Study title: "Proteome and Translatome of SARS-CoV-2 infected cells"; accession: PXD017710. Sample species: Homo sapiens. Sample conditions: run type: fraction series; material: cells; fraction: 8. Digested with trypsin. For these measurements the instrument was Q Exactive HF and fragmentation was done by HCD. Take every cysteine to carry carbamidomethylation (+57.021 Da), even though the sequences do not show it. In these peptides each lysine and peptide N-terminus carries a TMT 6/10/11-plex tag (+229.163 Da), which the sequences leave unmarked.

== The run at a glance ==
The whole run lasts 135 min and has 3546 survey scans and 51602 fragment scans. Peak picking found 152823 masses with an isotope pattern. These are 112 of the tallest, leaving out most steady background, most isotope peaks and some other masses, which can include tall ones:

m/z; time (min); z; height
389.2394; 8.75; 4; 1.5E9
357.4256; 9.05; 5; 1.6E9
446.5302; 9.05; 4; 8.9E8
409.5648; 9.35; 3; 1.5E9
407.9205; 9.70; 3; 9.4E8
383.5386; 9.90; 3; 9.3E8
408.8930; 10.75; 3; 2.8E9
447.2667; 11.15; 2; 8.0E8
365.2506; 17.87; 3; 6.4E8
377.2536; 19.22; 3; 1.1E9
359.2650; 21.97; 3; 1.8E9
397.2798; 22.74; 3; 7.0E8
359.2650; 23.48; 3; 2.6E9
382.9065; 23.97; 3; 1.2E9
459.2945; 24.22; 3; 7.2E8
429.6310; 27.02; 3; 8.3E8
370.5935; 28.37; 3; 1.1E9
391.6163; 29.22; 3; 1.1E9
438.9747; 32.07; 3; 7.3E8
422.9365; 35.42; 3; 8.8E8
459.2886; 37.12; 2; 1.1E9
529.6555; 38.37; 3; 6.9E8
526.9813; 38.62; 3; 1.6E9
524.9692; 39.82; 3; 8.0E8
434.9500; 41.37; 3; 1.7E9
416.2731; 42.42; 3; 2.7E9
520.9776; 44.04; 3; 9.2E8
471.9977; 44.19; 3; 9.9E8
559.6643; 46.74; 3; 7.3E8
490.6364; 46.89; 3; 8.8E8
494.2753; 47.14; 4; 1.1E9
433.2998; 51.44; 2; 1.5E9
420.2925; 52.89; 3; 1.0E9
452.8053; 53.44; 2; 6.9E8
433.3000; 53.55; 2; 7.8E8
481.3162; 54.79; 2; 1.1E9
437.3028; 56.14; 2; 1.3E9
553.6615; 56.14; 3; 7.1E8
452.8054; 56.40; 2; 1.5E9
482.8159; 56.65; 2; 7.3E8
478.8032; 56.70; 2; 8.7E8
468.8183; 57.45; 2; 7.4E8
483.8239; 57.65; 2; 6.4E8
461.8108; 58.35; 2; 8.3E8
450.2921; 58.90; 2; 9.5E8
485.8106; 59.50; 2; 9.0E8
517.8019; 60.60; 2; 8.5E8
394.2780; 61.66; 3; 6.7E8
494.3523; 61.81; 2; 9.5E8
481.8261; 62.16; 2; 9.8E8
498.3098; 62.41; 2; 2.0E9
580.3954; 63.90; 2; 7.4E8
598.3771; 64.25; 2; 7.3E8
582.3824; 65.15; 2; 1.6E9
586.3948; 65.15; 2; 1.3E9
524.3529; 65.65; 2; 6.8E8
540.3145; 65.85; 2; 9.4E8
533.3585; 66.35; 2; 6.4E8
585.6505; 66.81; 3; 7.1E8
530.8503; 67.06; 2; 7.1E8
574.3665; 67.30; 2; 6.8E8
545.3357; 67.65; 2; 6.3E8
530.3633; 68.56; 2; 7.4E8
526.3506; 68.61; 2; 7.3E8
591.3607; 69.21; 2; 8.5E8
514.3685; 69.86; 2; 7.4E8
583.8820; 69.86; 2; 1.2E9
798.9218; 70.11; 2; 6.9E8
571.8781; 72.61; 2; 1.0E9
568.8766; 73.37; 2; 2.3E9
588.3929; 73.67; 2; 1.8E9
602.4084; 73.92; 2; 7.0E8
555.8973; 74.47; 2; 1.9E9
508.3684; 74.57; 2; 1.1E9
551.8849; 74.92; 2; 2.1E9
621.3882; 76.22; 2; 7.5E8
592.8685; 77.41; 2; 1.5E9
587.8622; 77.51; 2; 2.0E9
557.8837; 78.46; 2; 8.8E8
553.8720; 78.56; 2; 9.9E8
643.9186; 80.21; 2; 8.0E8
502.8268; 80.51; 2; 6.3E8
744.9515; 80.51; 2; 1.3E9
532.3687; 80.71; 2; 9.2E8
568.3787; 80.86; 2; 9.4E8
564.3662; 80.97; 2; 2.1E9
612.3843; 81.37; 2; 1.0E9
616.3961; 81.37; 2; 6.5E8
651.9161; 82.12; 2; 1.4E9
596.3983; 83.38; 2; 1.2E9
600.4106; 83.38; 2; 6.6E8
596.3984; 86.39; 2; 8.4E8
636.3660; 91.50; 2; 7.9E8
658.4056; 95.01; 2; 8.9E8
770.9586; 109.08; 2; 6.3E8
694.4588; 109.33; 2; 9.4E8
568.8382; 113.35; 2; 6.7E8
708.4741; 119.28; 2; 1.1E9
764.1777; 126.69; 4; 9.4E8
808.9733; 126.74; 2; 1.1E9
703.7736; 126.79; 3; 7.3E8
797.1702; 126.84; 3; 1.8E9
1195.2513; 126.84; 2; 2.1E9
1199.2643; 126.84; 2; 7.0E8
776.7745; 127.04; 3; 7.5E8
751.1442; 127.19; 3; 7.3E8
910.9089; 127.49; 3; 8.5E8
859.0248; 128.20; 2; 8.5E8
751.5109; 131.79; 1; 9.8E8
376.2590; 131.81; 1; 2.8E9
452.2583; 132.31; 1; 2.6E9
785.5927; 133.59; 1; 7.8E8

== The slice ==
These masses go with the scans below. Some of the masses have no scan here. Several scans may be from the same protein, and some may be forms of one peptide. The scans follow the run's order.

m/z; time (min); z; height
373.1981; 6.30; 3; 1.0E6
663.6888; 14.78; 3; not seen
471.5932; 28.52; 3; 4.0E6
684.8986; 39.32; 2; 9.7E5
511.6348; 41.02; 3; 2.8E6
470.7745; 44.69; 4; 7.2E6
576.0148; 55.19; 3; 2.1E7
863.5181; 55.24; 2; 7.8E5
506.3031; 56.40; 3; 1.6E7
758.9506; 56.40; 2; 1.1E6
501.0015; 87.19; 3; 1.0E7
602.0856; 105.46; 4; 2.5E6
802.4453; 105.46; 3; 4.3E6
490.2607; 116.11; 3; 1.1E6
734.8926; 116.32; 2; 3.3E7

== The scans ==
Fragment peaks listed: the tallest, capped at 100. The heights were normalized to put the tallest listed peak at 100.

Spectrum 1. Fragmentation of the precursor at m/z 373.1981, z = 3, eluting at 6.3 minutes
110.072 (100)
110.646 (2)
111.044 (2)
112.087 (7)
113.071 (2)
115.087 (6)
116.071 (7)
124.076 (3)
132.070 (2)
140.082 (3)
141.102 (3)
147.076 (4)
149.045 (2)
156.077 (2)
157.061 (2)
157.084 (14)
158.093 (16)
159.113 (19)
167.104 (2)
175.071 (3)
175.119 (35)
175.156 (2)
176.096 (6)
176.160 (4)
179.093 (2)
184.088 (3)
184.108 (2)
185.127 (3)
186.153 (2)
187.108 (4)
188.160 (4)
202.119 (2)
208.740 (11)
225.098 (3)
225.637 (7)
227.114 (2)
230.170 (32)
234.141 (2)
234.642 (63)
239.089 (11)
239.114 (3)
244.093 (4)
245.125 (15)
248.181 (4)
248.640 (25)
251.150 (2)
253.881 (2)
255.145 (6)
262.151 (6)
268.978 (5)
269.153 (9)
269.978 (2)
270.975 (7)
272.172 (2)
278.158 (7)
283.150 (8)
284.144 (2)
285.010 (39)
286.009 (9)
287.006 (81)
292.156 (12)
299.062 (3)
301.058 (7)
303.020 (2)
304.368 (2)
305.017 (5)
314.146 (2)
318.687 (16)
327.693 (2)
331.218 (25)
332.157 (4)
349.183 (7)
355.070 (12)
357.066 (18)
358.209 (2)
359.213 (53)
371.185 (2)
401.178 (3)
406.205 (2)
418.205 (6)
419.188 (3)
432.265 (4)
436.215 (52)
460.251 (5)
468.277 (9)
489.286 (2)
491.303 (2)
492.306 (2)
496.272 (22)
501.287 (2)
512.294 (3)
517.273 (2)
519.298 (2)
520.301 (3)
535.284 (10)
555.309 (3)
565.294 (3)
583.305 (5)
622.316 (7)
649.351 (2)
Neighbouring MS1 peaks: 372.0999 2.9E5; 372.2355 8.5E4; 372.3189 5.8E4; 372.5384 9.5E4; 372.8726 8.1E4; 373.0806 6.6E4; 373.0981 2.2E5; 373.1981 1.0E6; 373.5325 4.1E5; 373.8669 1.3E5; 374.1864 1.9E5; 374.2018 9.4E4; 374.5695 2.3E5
Explained peaks: {"y1": 175.12, "y2": 262.15, "y3": 349.18, "y4": 436.22, "y5": 535.28, "y6": 622.32, "b1": 359.21, "b2": 496.27, "b2²⁺": 248.64, "b3": 583.31, "b3²⁺": 292.16, "y1-NH3": 158.09, "y2-NH3": 245.13, "y3-NH3": 332.16, "y4-H2O": 418.21, "y4-NH3": 419.19, "y5-H2O": 517.27, "y7-H2O²⁺": 371.19, "b3-H2O": 565.29, "b3-H2O²⁺": 283.15, "a1": 331.22, "a2": 468.28, "a3": 555.31, "internal SS-CO": 147.08, "internal SS-H2O": 157.06, "internal SV-CO": 159.11, "internal SS": 175.07, "internal SV": 187.11, "internal HS": 225.10, "Imm-H": 110.07, "Imm-R-NH3": 112.09, "tag ion": 230.17}
Candidate sequences:
#1 EHSVSSSR - 0.99

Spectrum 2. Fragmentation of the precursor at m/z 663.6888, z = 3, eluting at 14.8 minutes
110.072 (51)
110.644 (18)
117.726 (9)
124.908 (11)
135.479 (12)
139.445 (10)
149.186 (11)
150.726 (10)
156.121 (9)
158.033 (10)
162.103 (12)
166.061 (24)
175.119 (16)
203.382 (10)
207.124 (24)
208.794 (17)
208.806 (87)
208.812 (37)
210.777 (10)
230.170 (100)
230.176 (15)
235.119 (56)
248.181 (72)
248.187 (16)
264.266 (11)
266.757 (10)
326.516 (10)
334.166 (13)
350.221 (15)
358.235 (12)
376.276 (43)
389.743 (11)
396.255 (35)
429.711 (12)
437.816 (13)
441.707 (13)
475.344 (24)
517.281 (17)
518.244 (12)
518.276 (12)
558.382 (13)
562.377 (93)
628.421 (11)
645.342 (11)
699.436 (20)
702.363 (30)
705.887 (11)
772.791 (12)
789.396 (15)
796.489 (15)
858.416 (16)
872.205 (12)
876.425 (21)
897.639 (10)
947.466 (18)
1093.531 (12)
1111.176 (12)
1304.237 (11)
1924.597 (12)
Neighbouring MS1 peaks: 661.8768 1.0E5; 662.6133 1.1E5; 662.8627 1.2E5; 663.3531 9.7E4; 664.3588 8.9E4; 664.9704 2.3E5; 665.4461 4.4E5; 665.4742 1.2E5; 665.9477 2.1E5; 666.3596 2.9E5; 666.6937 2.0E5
Explained peaks: {"y1": 376.28, "y2": 475.34, "y3": 562.38, "y4": 699.44, "y4²⁺": 350.22, "y5": 796.49, "b3": 517.28, "b4": 645.34, "b5": 702.36, "b6": 789.40, "b7": 876.43, "b8": 947.47, "y5-H2O²⁺": 389.74, "b7-H2O": 858.42, "Imm-H": 110.07, "tag ion": 230.17}
Candidate sequences:
#1 EASQGSSASSAPHSVK selected as M+1 - 0.99

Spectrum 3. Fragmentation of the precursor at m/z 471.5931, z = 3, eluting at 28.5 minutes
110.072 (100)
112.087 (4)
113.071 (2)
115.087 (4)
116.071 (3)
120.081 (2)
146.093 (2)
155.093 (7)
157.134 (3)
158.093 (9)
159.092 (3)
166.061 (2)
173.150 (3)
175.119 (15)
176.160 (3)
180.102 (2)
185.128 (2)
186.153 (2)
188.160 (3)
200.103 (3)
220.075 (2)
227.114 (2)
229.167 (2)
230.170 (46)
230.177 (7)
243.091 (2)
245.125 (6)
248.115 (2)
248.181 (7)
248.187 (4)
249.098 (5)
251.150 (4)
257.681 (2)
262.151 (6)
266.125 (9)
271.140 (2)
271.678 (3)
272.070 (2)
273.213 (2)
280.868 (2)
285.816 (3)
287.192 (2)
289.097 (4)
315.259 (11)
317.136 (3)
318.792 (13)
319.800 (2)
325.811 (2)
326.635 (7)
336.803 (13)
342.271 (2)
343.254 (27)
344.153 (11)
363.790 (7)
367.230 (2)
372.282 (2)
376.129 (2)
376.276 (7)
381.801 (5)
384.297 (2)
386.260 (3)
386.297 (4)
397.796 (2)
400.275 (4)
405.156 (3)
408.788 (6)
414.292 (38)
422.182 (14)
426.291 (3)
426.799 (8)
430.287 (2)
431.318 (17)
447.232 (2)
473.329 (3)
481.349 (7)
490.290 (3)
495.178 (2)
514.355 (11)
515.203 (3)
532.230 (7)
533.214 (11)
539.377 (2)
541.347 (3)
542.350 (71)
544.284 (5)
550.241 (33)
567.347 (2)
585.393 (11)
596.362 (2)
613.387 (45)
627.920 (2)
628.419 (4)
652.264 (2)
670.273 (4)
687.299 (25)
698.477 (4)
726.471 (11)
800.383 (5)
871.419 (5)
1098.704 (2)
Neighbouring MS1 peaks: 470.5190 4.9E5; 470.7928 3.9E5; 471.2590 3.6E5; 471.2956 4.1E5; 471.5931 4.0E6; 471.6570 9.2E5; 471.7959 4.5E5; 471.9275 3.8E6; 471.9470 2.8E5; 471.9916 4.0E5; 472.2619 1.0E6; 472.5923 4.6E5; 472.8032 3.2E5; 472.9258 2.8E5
Explained peaks: {"y1": 175.12, "y2": 262.15, "y3": 422.18, "y4": 550.24, "y5": 687.30, "y5²⁺": 344.15, "y6": 800.38, "y7": 871.42, "b1": 343.25, "b2": 414.29, "b3": 542.35, "b4": 613.39, "b5": 726.47, "y1-NH3": 158.09, "y2-NH3": 245.13, "y3-NH3": 405.16, "y4-H2O": 532.23, "y4-NH3": 533.21, "y5-NH3": 670.27, "b4-NH3": 596.36, "a1": 315.26, "a2": 386.30, "a3": 514.36, "a4": 585.39, "a5": 698.48, "internal AL-CO": 157.13, "internal AL": 185.13, "internal AQ": 200.10, "internal LH": 251.15, "internal HQ": 266.13, "internal AQA": 271.14, "internal QC": 289.10, "internal QCS": 376.13, "Imm-H": 110.07, "Imm-R-NH3": 112.09, "tag ion": 230.17}
Candidate sequences:
#1 LAQALHQCSR - 0.99

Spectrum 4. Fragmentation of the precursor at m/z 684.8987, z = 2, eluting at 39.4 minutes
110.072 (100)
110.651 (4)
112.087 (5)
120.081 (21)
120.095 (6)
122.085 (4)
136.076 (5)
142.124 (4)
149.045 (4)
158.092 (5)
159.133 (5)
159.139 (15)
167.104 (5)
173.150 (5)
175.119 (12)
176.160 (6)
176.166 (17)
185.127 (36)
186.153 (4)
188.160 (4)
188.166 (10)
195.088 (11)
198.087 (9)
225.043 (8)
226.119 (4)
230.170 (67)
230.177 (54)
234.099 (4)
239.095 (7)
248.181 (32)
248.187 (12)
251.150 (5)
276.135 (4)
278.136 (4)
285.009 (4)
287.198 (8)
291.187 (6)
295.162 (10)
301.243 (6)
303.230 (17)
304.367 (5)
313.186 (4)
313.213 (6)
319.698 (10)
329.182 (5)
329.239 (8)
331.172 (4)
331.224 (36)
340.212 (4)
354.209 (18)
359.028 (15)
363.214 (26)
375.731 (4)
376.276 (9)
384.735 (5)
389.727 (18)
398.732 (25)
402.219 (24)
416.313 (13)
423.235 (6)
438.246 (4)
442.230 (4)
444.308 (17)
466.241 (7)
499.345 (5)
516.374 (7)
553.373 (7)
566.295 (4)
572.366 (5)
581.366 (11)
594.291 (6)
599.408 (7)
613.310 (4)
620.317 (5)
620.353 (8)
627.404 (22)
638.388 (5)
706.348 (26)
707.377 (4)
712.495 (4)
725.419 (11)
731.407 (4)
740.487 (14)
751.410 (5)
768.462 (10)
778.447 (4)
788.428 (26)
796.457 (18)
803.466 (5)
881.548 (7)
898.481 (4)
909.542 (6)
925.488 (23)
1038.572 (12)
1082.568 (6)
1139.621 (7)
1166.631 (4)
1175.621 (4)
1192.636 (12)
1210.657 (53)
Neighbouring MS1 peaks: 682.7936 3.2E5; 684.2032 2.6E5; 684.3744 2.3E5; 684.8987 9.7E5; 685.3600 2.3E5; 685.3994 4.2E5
Explained peaks: {"y1": 175.12, "y3": 444.31, "b1": 331.22, "b5": 725.42, "b5²⁺": 363.21, "b6": 796.46, "b6²⁺": 398.73, "y1-NH3": 158.09, "y2-H2O": 313.21, "b5-H2O²⁺": 354.21, "b6-H2O": 778.45, "b6-H2O²⁺": 389.73, "a1": 303.23, "a6": 768.46, "Imm-H": 110.07, "Imm-R-NH3": 112.09, "tag ion": 230.17}
Candidate sequences:
#1 TGHSIAELRR - 0.30

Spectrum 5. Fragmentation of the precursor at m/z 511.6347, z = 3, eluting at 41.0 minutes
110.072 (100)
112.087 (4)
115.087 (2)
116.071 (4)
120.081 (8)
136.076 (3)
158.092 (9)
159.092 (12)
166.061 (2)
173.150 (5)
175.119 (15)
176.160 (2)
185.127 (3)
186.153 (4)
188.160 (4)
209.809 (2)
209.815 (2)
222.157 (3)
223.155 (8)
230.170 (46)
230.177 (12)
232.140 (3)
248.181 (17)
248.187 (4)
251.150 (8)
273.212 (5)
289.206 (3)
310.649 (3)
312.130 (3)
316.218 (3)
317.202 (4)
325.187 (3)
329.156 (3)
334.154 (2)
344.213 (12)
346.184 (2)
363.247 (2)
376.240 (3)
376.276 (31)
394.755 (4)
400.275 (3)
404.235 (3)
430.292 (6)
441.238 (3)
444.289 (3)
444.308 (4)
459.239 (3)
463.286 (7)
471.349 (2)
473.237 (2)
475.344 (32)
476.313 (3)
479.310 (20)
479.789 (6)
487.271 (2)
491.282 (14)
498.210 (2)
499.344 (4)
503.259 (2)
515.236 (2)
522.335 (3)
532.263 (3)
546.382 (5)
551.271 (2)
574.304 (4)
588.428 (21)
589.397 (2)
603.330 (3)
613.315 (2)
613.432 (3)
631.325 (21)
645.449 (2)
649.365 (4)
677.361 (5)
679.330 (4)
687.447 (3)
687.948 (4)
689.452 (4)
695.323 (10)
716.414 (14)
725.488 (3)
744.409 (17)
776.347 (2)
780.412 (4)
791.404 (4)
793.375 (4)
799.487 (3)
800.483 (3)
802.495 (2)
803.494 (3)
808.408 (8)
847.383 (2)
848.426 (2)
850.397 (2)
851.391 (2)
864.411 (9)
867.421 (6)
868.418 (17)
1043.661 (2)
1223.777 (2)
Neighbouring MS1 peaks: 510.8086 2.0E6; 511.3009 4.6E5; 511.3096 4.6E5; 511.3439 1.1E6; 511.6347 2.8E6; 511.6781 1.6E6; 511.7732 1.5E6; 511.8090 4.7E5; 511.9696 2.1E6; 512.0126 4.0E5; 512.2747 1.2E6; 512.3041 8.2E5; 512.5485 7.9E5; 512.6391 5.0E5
Explained peaks: {"y1": 376.28, "y2": 475.34, "y3": 588.43, "y4": 725.49, "y4²⁺": 363.25, "b1": 317.20, "b2": 404.24, "b3": 551.27, "b5": 695.32, "b6": 808.41, "b7²⁺": 473.24, "b3-CH4SO": 487.27, "b4-CH4SO": 574.30, "b5-CH4SO": 631.33, "b6-CH4SO": 744.41, "a1": 289.21, "a2": 376.24, "a6": 780.41, "Imm-H": 110.07, "tag ion": 230.17}
Candidate sequences:
#1 SSM[+15.9949]SGLHLVK - 0.99

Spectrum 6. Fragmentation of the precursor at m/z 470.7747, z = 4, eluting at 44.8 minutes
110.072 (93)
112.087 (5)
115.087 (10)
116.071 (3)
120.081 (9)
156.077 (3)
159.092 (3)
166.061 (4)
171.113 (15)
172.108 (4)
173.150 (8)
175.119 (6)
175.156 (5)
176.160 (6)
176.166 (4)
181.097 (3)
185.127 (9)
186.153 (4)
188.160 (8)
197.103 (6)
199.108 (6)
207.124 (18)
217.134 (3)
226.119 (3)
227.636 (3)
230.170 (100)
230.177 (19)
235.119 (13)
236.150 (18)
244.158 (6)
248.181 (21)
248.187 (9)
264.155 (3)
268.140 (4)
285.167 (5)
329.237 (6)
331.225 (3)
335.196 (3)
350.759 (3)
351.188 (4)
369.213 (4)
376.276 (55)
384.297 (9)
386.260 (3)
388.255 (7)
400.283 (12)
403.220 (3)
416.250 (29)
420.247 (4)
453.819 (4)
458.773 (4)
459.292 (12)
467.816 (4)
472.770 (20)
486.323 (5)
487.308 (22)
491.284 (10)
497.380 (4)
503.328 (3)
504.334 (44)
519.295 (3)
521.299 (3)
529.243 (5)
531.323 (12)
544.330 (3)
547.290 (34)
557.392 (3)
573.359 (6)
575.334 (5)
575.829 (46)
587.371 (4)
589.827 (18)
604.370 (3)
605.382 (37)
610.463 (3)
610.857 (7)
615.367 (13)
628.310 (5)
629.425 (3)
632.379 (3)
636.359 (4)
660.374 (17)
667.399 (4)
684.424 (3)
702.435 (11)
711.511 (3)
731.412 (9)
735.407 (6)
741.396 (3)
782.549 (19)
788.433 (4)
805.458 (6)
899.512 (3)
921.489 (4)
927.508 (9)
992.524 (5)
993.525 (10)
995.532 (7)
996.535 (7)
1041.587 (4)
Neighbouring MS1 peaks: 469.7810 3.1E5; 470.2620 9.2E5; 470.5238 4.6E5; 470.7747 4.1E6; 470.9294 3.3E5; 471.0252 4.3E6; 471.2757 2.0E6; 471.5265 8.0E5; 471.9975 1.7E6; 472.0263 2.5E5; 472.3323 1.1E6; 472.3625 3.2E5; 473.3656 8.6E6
Explained peaks: {"y1": 376.28, "y2": 504.33, "y3": 605.38, "y4": 702.44, "y5²⁺": 420.25, "y8²⁺": 575.33, "y9²⁺": 610.86, "y10²⁺": 667.40, "b1": 416.25, "b2": 547.29, "b3": 660.37, "b4": 731.41, "b5": 788.43, "b6²⁺": 472.77, "b7": 1041.59, "b7²⁺": 521.30, "b8²⁺": 589.83, "y2-H2O": 486.32, "y2-NH3": 487.31, "y2-NH3²⁺": 244.16, "y3-H2O": 587.37, "y4-H2O": 684.42, "b6-NH3": 927.51, "a1": 388.26, "a2": 519.30, "a3": 632.38, "internal PT-CO": 171.11, "internal PT-H2O": 181.10, "internal LA": 185.13, "internal PT": 199.11, "internal PH-CO": 207.12, "internal PH": 235.12, "internal AGR": 285.17, "Imm-H": 110.07, "Imm-R-NH3": 112.09, "Imm-W": 159.09, "tag ion": 230.17}
Candidate sequences:
#1 WMLAGRPHPTQK - 0.99

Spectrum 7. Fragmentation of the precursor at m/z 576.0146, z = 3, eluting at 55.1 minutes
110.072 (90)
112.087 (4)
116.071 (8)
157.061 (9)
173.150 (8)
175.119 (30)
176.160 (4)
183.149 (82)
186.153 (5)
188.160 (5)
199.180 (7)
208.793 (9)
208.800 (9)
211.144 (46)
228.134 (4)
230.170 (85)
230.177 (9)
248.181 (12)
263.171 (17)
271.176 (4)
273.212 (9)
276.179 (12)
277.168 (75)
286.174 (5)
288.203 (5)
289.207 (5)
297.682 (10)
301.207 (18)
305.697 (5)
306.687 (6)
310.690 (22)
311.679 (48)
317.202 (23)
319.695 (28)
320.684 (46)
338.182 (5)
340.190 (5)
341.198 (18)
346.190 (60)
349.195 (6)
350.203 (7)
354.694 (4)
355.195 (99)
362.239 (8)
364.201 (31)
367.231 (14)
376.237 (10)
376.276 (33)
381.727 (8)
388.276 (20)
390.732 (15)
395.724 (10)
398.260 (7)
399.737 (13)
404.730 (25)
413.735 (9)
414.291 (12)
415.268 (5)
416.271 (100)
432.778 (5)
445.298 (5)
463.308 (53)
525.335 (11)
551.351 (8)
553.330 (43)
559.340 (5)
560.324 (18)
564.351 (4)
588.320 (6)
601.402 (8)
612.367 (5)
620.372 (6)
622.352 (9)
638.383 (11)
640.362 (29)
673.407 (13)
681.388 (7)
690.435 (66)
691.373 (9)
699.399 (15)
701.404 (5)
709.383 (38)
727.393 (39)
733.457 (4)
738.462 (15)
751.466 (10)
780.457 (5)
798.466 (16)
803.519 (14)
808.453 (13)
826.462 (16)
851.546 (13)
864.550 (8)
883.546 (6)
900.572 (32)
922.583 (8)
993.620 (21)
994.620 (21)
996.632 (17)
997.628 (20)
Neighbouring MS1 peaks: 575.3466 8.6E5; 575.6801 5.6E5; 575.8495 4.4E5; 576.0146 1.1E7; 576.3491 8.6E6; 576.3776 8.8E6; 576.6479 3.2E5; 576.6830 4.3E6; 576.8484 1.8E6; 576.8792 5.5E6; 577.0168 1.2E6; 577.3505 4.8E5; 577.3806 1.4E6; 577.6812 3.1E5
Explained peaks: {"y1": 376.28, "y2": 463.31, "y4": 690.44, "y5": 803.52, "y6": 900.57, "b1": 317.20, "b2": 416.27, "b3": 553.33, "b3²⁺": 277.17, "b4": 640.36, "b4²⁺": 320.68, "b5": 727.39, "b5²⁺": 364.20, "b6": 826.46, "b6²⁺": 413.74, "y2-H2O": 445.30, "y3-H2O": 559.34, "y3-NH3": 560.32, "y4-NH3": 673.41, "y6-NH3": 883.55, "b2-H2O": 398.26, "b4-H2O": 622.35, "b4-H2O²⁺": 311.68, "b5-H2O": 709.38, "b5-H2O²⁺": 355.20, "b6-H2O": 808.45, "b6-H2O²⁺": 404.73, "a1": 289.21, "a2": 388.28, "a3": 525.34, "a4": 612.37, "a5": 699.40, "a6": 798.47, "internal PL-CO": 183.15, "internal PL": 211.14, "internal LN": 228.13, "Imm-H": 110.07, "tag ion": 230.17}
Candidate sequences:
#1 SVHSSVPLLNSK - 0.99
Another precursor seems to contribute: ALHSLLLR, charge 2, m/z 576.38; its peaks: y1 175.12, y2 288.20, b2 414.29, b3 551.35, y5 601.40, b4 638.38, y6 738.46, b5 751.47, y7 851.55, b6 864.55

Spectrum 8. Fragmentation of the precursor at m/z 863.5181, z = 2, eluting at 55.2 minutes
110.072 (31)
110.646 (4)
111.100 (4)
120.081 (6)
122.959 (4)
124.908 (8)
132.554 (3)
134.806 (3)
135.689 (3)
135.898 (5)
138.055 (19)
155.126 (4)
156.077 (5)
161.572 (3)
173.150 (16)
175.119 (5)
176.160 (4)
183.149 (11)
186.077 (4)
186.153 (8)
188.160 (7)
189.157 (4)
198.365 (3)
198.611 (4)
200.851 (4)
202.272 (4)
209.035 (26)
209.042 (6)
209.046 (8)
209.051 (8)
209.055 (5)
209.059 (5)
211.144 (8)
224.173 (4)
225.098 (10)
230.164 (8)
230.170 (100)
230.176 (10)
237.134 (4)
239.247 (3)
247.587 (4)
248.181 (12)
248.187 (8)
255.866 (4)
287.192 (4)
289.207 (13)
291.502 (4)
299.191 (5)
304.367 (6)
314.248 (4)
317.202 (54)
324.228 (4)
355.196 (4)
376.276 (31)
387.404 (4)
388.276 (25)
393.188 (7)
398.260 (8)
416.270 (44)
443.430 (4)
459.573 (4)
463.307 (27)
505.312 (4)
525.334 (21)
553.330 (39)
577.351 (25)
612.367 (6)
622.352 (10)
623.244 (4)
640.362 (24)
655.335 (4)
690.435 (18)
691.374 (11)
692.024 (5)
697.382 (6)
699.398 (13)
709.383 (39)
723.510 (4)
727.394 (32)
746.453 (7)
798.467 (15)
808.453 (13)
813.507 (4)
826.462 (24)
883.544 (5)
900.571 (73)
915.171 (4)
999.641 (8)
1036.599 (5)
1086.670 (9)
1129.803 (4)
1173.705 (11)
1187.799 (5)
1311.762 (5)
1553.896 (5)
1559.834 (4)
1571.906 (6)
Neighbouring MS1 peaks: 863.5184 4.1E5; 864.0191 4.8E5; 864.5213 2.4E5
The same neutral mass as scan 7, in a different charge state and at about the same time. Shared peaks include scan 7's b3, b4, b5, b6, y1, y2, y4 and y6.
Explained peaks: {"y1": 376.28, "y2": 463.31, "y3": 577.35, "y4": 690.44, "y6": 900.57, "y7": 999.64, "y8": 1086.67, "y9": 1173.71, "b1": 317.20, "b2": 416.27, "b3": 553.33, "b4": 640.36, "b5": 727.39, "b6": 826.46, "b8": 1036.60, "y6-NH3": 883.54, "b2-H2O": 398.26, "b4-H2O": 622.35, "b5-H2O": 709.38, "b6-H2O": 808.45, "a1": 289.21, "a2": 388.28, "a3": 525.33, "a4": 612.37, "a5": 699.40, "a6": 798.47, "internal PL-CO": 183.15, "internal PL": 211.14, "internal HS": 225.10, "internal VH": 237.13, "internal PLL": 324.23, "Imm-H": 110.07, "tag ion": 230.17}
Candidate sequences:
#1 SVHSSVPLLNSK - 0.99

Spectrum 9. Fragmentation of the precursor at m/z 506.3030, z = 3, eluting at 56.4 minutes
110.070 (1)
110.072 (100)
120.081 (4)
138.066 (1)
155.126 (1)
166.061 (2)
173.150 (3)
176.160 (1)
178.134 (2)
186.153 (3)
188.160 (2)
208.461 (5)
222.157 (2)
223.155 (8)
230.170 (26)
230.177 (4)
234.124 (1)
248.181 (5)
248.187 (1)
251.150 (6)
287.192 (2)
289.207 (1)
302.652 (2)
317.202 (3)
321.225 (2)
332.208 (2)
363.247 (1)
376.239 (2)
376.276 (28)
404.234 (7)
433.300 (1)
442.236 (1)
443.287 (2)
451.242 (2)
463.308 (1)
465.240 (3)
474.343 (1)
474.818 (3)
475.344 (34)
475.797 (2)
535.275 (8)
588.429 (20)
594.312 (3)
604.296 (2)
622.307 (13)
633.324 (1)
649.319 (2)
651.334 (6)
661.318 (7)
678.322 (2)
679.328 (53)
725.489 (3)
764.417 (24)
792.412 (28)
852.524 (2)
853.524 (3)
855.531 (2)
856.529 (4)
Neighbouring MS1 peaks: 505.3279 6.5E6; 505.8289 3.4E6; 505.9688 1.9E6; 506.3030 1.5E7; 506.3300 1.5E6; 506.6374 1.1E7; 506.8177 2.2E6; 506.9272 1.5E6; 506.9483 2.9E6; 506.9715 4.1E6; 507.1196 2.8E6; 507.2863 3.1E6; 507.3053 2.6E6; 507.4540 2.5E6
Relative to scan 5, this peptide measures about 16.00 Da lighter. Shared peaks include that scan's b1, b2, y1, y2, y3, y4 and y4²⁺. Shifted by that mass, divided by the ion's charge: scan 5's b3 to 535.28, b5 to 679.33, b6 to 792.41, b7²⁺ to 465.24.
Explained peaks: {"y1": 376.28, "y2": 475.34, "y3": 588.43, "y4": 725.49, "y4²⁺": 363.25, "b1": 317.20, "b2": 404.23, "b3": 535.28, "b4": 622.31, "b5": 679.33, "b6": 792.41, "b7²⁺": 465.24, "b4-H2O": 604.30, "b5-H2O": 661.32, "a1": 289.21, "a2": 376.24, "a4": 594.31, "a5": 651.33, "a6": 764.42, "internal LH-CO": 223.16, "internal LH": 251.15, "Imm-H": 110.07, "tag ion": 230.17}
Candidate sequences:
#1 SSMSGLHLVK - 0.99

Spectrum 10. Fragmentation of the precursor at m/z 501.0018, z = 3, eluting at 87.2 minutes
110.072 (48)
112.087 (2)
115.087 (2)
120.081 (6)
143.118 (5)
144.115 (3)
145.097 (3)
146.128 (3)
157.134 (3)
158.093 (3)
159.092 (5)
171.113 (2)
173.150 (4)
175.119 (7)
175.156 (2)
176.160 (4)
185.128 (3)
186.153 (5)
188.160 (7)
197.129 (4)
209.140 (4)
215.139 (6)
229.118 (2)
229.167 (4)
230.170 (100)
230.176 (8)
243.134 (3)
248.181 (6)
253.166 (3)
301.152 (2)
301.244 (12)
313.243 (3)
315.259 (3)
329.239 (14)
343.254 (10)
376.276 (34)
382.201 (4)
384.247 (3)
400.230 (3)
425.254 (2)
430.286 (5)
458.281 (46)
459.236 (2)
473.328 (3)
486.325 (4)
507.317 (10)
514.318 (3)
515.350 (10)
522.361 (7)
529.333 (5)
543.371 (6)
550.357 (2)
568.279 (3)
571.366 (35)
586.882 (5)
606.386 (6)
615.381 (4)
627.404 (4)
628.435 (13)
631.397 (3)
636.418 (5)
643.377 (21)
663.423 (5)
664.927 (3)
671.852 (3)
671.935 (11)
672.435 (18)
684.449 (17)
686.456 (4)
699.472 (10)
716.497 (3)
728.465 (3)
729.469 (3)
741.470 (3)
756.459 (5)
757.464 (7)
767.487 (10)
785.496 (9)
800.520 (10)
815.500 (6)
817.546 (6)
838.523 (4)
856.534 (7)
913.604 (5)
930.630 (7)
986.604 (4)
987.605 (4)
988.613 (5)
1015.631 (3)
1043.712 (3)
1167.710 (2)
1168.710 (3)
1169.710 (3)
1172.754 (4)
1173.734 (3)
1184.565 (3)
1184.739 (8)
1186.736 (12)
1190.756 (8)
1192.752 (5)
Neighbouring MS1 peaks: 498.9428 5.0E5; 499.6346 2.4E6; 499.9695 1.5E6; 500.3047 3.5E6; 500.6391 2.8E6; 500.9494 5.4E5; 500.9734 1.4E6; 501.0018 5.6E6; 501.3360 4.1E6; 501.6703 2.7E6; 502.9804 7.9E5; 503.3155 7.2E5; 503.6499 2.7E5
Explained peaks: {"y1": 376.28, "y4": 716.50, "y5": 817.55, "y6": 930.63, "y7": 1043.71, "y7²⁺": 522.36, "y8": 1172.75, "y8²⁺": 586.88, "b1": 329.24, "b2": 458.28, "b3": 571.37, "b4": 684.45, "b5": 785.50, "b6": 856.53, "y2-NH3": 515.35, "y3-NH3": 628.44, "y4-NH3": 699.47, "y5-NH3": 800.52, "y6-NH3": 913.60, "b5-H2O": 767.49, "b6-H2O": 838.52, "a1": 301.24, "a2": 430.29, "a3": 543.37, "Imm-R-NH3": 112.09, "tag ion": 230.17}
Candidate sequences:
#1 VEILTALRK - 0.99

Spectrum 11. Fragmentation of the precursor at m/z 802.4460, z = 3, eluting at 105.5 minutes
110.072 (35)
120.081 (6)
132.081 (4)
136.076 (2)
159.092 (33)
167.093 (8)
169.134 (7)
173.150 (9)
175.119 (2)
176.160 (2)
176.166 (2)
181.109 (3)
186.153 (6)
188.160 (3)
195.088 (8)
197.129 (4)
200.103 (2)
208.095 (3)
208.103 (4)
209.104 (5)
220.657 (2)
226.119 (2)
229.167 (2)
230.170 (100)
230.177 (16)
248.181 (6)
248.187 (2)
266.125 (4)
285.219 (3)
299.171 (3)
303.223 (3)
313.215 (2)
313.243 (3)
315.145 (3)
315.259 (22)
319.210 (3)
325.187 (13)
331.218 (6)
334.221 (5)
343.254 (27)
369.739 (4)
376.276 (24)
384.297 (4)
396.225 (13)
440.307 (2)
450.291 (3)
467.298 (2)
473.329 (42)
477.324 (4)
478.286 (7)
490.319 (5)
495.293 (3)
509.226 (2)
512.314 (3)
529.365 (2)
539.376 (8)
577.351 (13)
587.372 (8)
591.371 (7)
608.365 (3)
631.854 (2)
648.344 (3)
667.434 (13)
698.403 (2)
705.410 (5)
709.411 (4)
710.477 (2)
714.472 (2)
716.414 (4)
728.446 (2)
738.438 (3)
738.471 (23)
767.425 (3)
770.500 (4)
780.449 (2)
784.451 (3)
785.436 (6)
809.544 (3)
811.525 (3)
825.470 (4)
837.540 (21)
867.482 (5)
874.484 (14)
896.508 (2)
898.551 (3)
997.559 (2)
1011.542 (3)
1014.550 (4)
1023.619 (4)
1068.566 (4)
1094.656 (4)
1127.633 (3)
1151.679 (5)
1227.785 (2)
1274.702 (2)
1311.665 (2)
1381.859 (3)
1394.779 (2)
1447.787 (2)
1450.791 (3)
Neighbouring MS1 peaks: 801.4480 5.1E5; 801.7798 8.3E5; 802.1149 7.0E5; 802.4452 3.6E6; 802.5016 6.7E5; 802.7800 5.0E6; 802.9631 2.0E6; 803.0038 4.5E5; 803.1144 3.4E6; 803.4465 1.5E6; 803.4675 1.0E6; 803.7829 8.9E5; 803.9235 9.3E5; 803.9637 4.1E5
Explained peaks: {"y1": 376.28, "y2": 473.33, "y3": 587.37, "y4": 716.41, "y6": 874.48, "y7": 1011.54, "y8": 1068.57, "y10": 1311.67, "b1": 343.25, "b2": 440.31, "b3": 539.38, "b4": 667.43, "b5": 738.47, "b6": 837.54, "b7": 1023.62, "b8": 1094.66, "b9": 1151.68, "b11": 1394.78, "y4-H2O": 698.40, "y5-H2O": 785.44, "a1": 315.26, "a5": 710.48, "a6": 809.54, "internal GH-CO": 167.09, "internal PV-CO": 169.13, "internal HA-CO": 181.11, "internal GH": 195.09, "internal PV": 197.13, "internal QA": 200.10, "internal HA": 209.10, "internal GHA": 266.13, "internal VQA": 299.17, "internal WAG": 315.15, "internal PVQ": 325.19, "internal PVQA": 396.23, "internal PVQAV": 495.29, "Imm-H": 110.07, "Imm-W": 159.09, "tag ion": 230.17}
Candidate sequences:
#1 IPVQAVWAGWGHASENPK - 0.99

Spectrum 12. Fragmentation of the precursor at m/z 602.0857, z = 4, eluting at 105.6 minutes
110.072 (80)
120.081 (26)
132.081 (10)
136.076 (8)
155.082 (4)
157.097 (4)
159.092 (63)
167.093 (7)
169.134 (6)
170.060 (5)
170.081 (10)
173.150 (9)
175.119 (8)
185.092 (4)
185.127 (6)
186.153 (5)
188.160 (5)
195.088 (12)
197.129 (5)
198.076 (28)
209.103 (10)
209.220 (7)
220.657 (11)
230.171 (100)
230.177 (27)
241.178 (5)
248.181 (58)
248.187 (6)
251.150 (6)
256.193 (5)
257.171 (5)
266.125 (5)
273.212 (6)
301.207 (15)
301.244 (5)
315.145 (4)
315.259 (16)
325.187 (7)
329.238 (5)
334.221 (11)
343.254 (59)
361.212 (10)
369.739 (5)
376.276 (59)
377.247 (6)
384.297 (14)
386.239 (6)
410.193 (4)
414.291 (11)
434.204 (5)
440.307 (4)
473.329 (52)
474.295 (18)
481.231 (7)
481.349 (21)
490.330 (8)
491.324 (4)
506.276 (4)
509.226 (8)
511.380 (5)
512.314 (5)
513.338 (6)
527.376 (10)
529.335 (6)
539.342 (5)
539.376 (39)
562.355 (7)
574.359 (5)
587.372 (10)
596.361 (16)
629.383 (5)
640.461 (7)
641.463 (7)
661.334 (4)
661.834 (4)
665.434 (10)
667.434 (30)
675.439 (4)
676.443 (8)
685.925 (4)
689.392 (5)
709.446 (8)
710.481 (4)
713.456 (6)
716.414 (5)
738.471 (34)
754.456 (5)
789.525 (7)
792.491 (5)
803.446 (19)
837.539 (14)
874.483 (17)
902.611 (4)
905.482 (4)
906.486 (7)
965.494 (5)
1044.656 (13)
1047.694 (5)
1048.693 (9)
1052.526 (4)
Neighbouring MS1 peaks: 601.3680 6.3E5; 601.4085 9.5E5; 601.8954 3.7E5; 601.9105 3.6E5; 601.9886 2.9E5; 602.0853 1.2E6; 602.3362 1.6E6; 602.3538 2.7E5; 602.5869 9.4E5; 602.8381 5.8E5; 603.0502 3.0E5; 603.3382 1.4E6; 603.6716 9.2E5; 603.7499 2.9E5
The same neutral mass as scan 11, in a different charge state and at about the same time. The peaks in common include scan 11's b4, b5, b6, y1, y2, y3, y4 and y6.
Explained peaks: {"y1": 376.28, "y2": 473.33, "y3": 587.37, "y4": 716.41, "y5": 803.45, "y6": 874.48, "y7²⁺": 506.28, "b1": 343.25, "b2": 440.31, "b3": 539.38, "b4": 667.43, "b5": 738.47, "b6": 837.54, "a1": 315.26, "a3": 511.38, "a5": 710.48, "internal GHA": 266.13, "internal WAG": 315.15, "internal PVQ": 325.19, "Imm-H": 110.07, "Imm-W": 159.09, "tag ion": 230.17}
Candidate sequences:
#1 IPVQAVWAGWGHASENPK - 0.99

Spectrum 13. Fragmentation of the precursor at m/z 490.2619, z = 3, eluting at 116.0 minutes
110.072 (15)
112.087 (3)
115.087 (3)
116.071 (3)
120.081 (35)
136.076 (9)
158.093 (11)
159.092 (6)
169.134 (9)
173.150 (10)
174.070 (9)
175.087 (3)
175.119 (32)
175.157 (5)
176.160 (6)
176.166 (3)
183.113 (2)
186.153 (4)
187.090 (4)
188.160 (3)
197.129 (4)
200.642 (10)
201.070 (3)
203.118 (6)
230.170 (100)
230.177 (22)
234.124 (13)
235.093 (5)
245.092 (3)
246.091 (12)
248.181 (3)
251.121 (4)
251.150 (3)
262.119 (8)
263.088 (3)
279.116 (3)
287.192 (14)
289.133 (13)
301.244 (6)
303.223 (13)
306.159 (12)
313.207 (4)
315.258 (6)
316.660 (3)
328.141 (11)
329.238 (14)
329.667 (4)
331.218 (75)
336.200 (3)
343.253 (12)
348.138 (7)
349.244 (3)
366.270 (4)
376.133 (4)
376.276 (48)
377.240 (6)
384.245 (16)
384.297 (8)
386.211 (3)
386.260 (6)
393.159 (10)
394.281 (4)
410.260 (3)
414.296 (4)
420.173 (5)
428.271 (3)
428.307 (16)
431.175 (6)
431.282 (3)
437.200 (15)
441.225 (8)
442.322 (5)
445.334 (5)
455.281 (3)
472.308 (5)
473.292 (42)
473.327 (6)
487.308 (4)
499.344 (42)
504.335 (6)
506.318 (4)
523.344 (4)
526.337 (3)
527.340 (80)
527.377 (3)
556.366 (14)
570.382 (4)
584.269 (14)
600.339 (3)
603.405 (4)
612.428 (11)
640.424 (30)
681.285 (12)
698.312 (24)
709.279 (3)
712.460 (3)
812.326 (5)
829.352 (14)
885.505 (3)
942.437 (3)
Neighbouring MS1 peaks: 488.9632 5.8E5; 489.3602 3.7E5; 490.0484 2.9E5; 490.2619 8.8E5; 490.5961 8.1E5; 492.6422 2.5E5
Explained peaks: {"y1": 175.12, "y2": 306.16, "y3": 437.20, "y4": 584.27, "y5": 698.31, "y6": 829.35, "y7": 942.44, "b1": 331.22, "b2": 428.27, "b3": 527.34, "b4": 640.42, "b6": 885.51, "y1-NH3": 158.09, "y2-NH3": 289.13, "y3-NH3": 420.17, "y5-NH3": 681.29, "y6-NH3": 812.33, "b2-H2O": 410.26, "a1": 303.22, "a3": 499.34, "a4": 612.43, "internal MNF": 393.16, "Imm-R-NH3": 112.09, "Imm-F": 120.08, "tag ion": 230.17}
Candidate sequences:
#1 TPVLMNFMMR - 0.99

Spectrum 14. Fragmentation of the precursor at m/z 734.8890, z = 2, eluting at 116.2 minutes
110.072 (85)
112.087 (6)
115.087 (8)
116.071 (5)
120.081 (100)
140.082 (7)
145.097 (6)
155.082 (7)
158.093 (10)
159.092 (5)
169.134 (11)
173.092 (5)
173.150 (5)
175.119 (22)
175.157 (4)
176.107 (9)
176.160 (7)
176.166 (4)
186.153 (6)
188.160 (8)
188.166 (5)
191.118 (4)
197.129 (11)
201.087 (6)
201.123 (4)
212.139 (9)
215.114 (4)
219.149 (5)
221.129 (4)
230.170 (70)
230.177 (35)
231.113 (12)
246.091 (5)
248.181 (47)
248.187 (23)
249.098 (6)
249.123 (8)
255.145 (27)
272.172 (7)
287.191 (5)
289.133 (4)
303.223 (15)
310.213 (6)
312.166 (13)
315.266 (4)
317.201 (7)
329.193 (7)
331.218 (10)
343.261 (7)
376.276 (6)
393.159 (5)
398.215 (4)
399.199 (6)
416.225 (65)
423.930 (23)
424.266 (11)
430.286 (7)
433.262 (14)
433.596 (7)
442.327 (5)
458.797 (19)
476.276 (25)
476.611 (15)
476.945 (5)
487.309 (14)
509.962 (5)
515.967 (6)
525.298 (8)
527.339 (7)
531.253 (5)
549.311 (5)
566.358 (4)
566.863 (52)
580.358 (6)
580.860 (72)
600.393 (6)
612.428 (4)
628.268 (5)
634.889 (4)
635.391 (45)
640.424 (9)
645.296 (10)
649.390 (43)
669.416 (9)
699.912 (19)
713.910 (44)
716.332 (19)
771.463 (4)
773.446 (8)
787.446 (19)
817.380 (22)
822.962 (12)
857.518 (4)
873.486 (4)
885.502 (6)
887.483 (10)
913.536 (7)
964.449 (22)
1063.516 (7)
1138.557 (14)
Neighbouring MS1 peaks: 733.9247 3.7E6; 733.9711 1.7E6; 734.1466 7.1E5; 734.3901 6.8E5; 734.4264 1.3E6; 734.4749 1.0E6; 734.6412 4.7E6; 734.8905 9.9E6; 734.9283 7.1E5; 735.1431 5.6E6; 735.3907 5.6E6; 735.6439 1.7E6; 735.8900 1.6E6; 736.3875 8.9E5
Same neutral mass as scan 13, at another charge and at about the same time. The peaks in common include that scan's b1, b3, b4, b6 and y1.
Explained peaks: {"y1": 175.12, "y9": 1138.56, "b1": 331.22, "b3": 527.34, "b4": 640.42, "b5": 771.46, "b6": 885.50, "y1-NH3": 158.09, "y2-NH3": 289.13, "a1": 303.22, "a4": 612.43, "Imm-R-NH3": 112.09, "Imm-F": 120.08, "tag ion": 230.17}
Candidate sequences:
#1 TPVLMNFMMR - 0.90

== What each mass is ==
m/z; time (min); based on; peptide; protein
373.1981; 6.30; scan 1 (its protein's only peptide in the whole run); EHSVSSSR; ZNF830 (rests on one peptide)
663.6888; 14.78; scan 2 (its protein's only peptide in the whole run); EASQGSSASSAPHSVK selected as M+1; ZNF830 (rests on one peptide)
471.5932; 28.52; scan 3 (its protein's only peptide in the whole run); LAQALHQCSR; RIPK1 (rests on one peptide)
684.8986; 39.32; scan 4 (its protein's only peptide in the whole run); TGHSIAELRR (only a guess); FSIP2, if the peptide is right (rests on one peptide)
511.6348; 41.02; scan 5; SSM[+15.9949]SGLHLVK; ACACA
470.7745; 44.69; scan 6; WMLAGRPHPTQK; ACACA
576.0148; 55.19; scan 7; SVHSSVPLLNSK; ACACA
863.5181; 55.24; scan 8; SVHSSVPLLNSK; ACACA
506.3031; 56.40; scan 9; SSMSGLHLVK; ACACA
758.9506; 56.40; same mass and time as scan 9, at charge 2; SSMSGLHLVK; ACACA
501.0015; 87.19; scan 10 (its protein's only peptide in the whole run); VEILTALRK; LZIC (rests on one peptide)
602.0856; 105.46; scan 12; IPVQAVWAGWGHASENPK; ACACA (or a close relative)
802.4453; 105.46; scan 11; IPVQAVWAGWGHASENPK; ACACA (or a close relative)
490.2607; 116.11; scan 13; TPVLMNFMMR; GHITM
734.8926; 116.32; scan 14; TPVLMNFMMR; GHITM

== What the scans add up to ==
- Scans 1 and 2: 2 peptides of Zinc finger protein 830 (ZNF830, Q96NB3). These scans cover residues 87-102 and 191-198 of its 372 residues.
- Scans 5, 6, 7, 8, 9, 11 and 12: 4 peptides of Acetyl-CoA carboxylase 1 (ACACA, Q13085). These scans cover residues 77-86, 200-217, 1905-1916 and 1936-1947 of its 2346 residues. 1 of the peptides could also come from a close relative.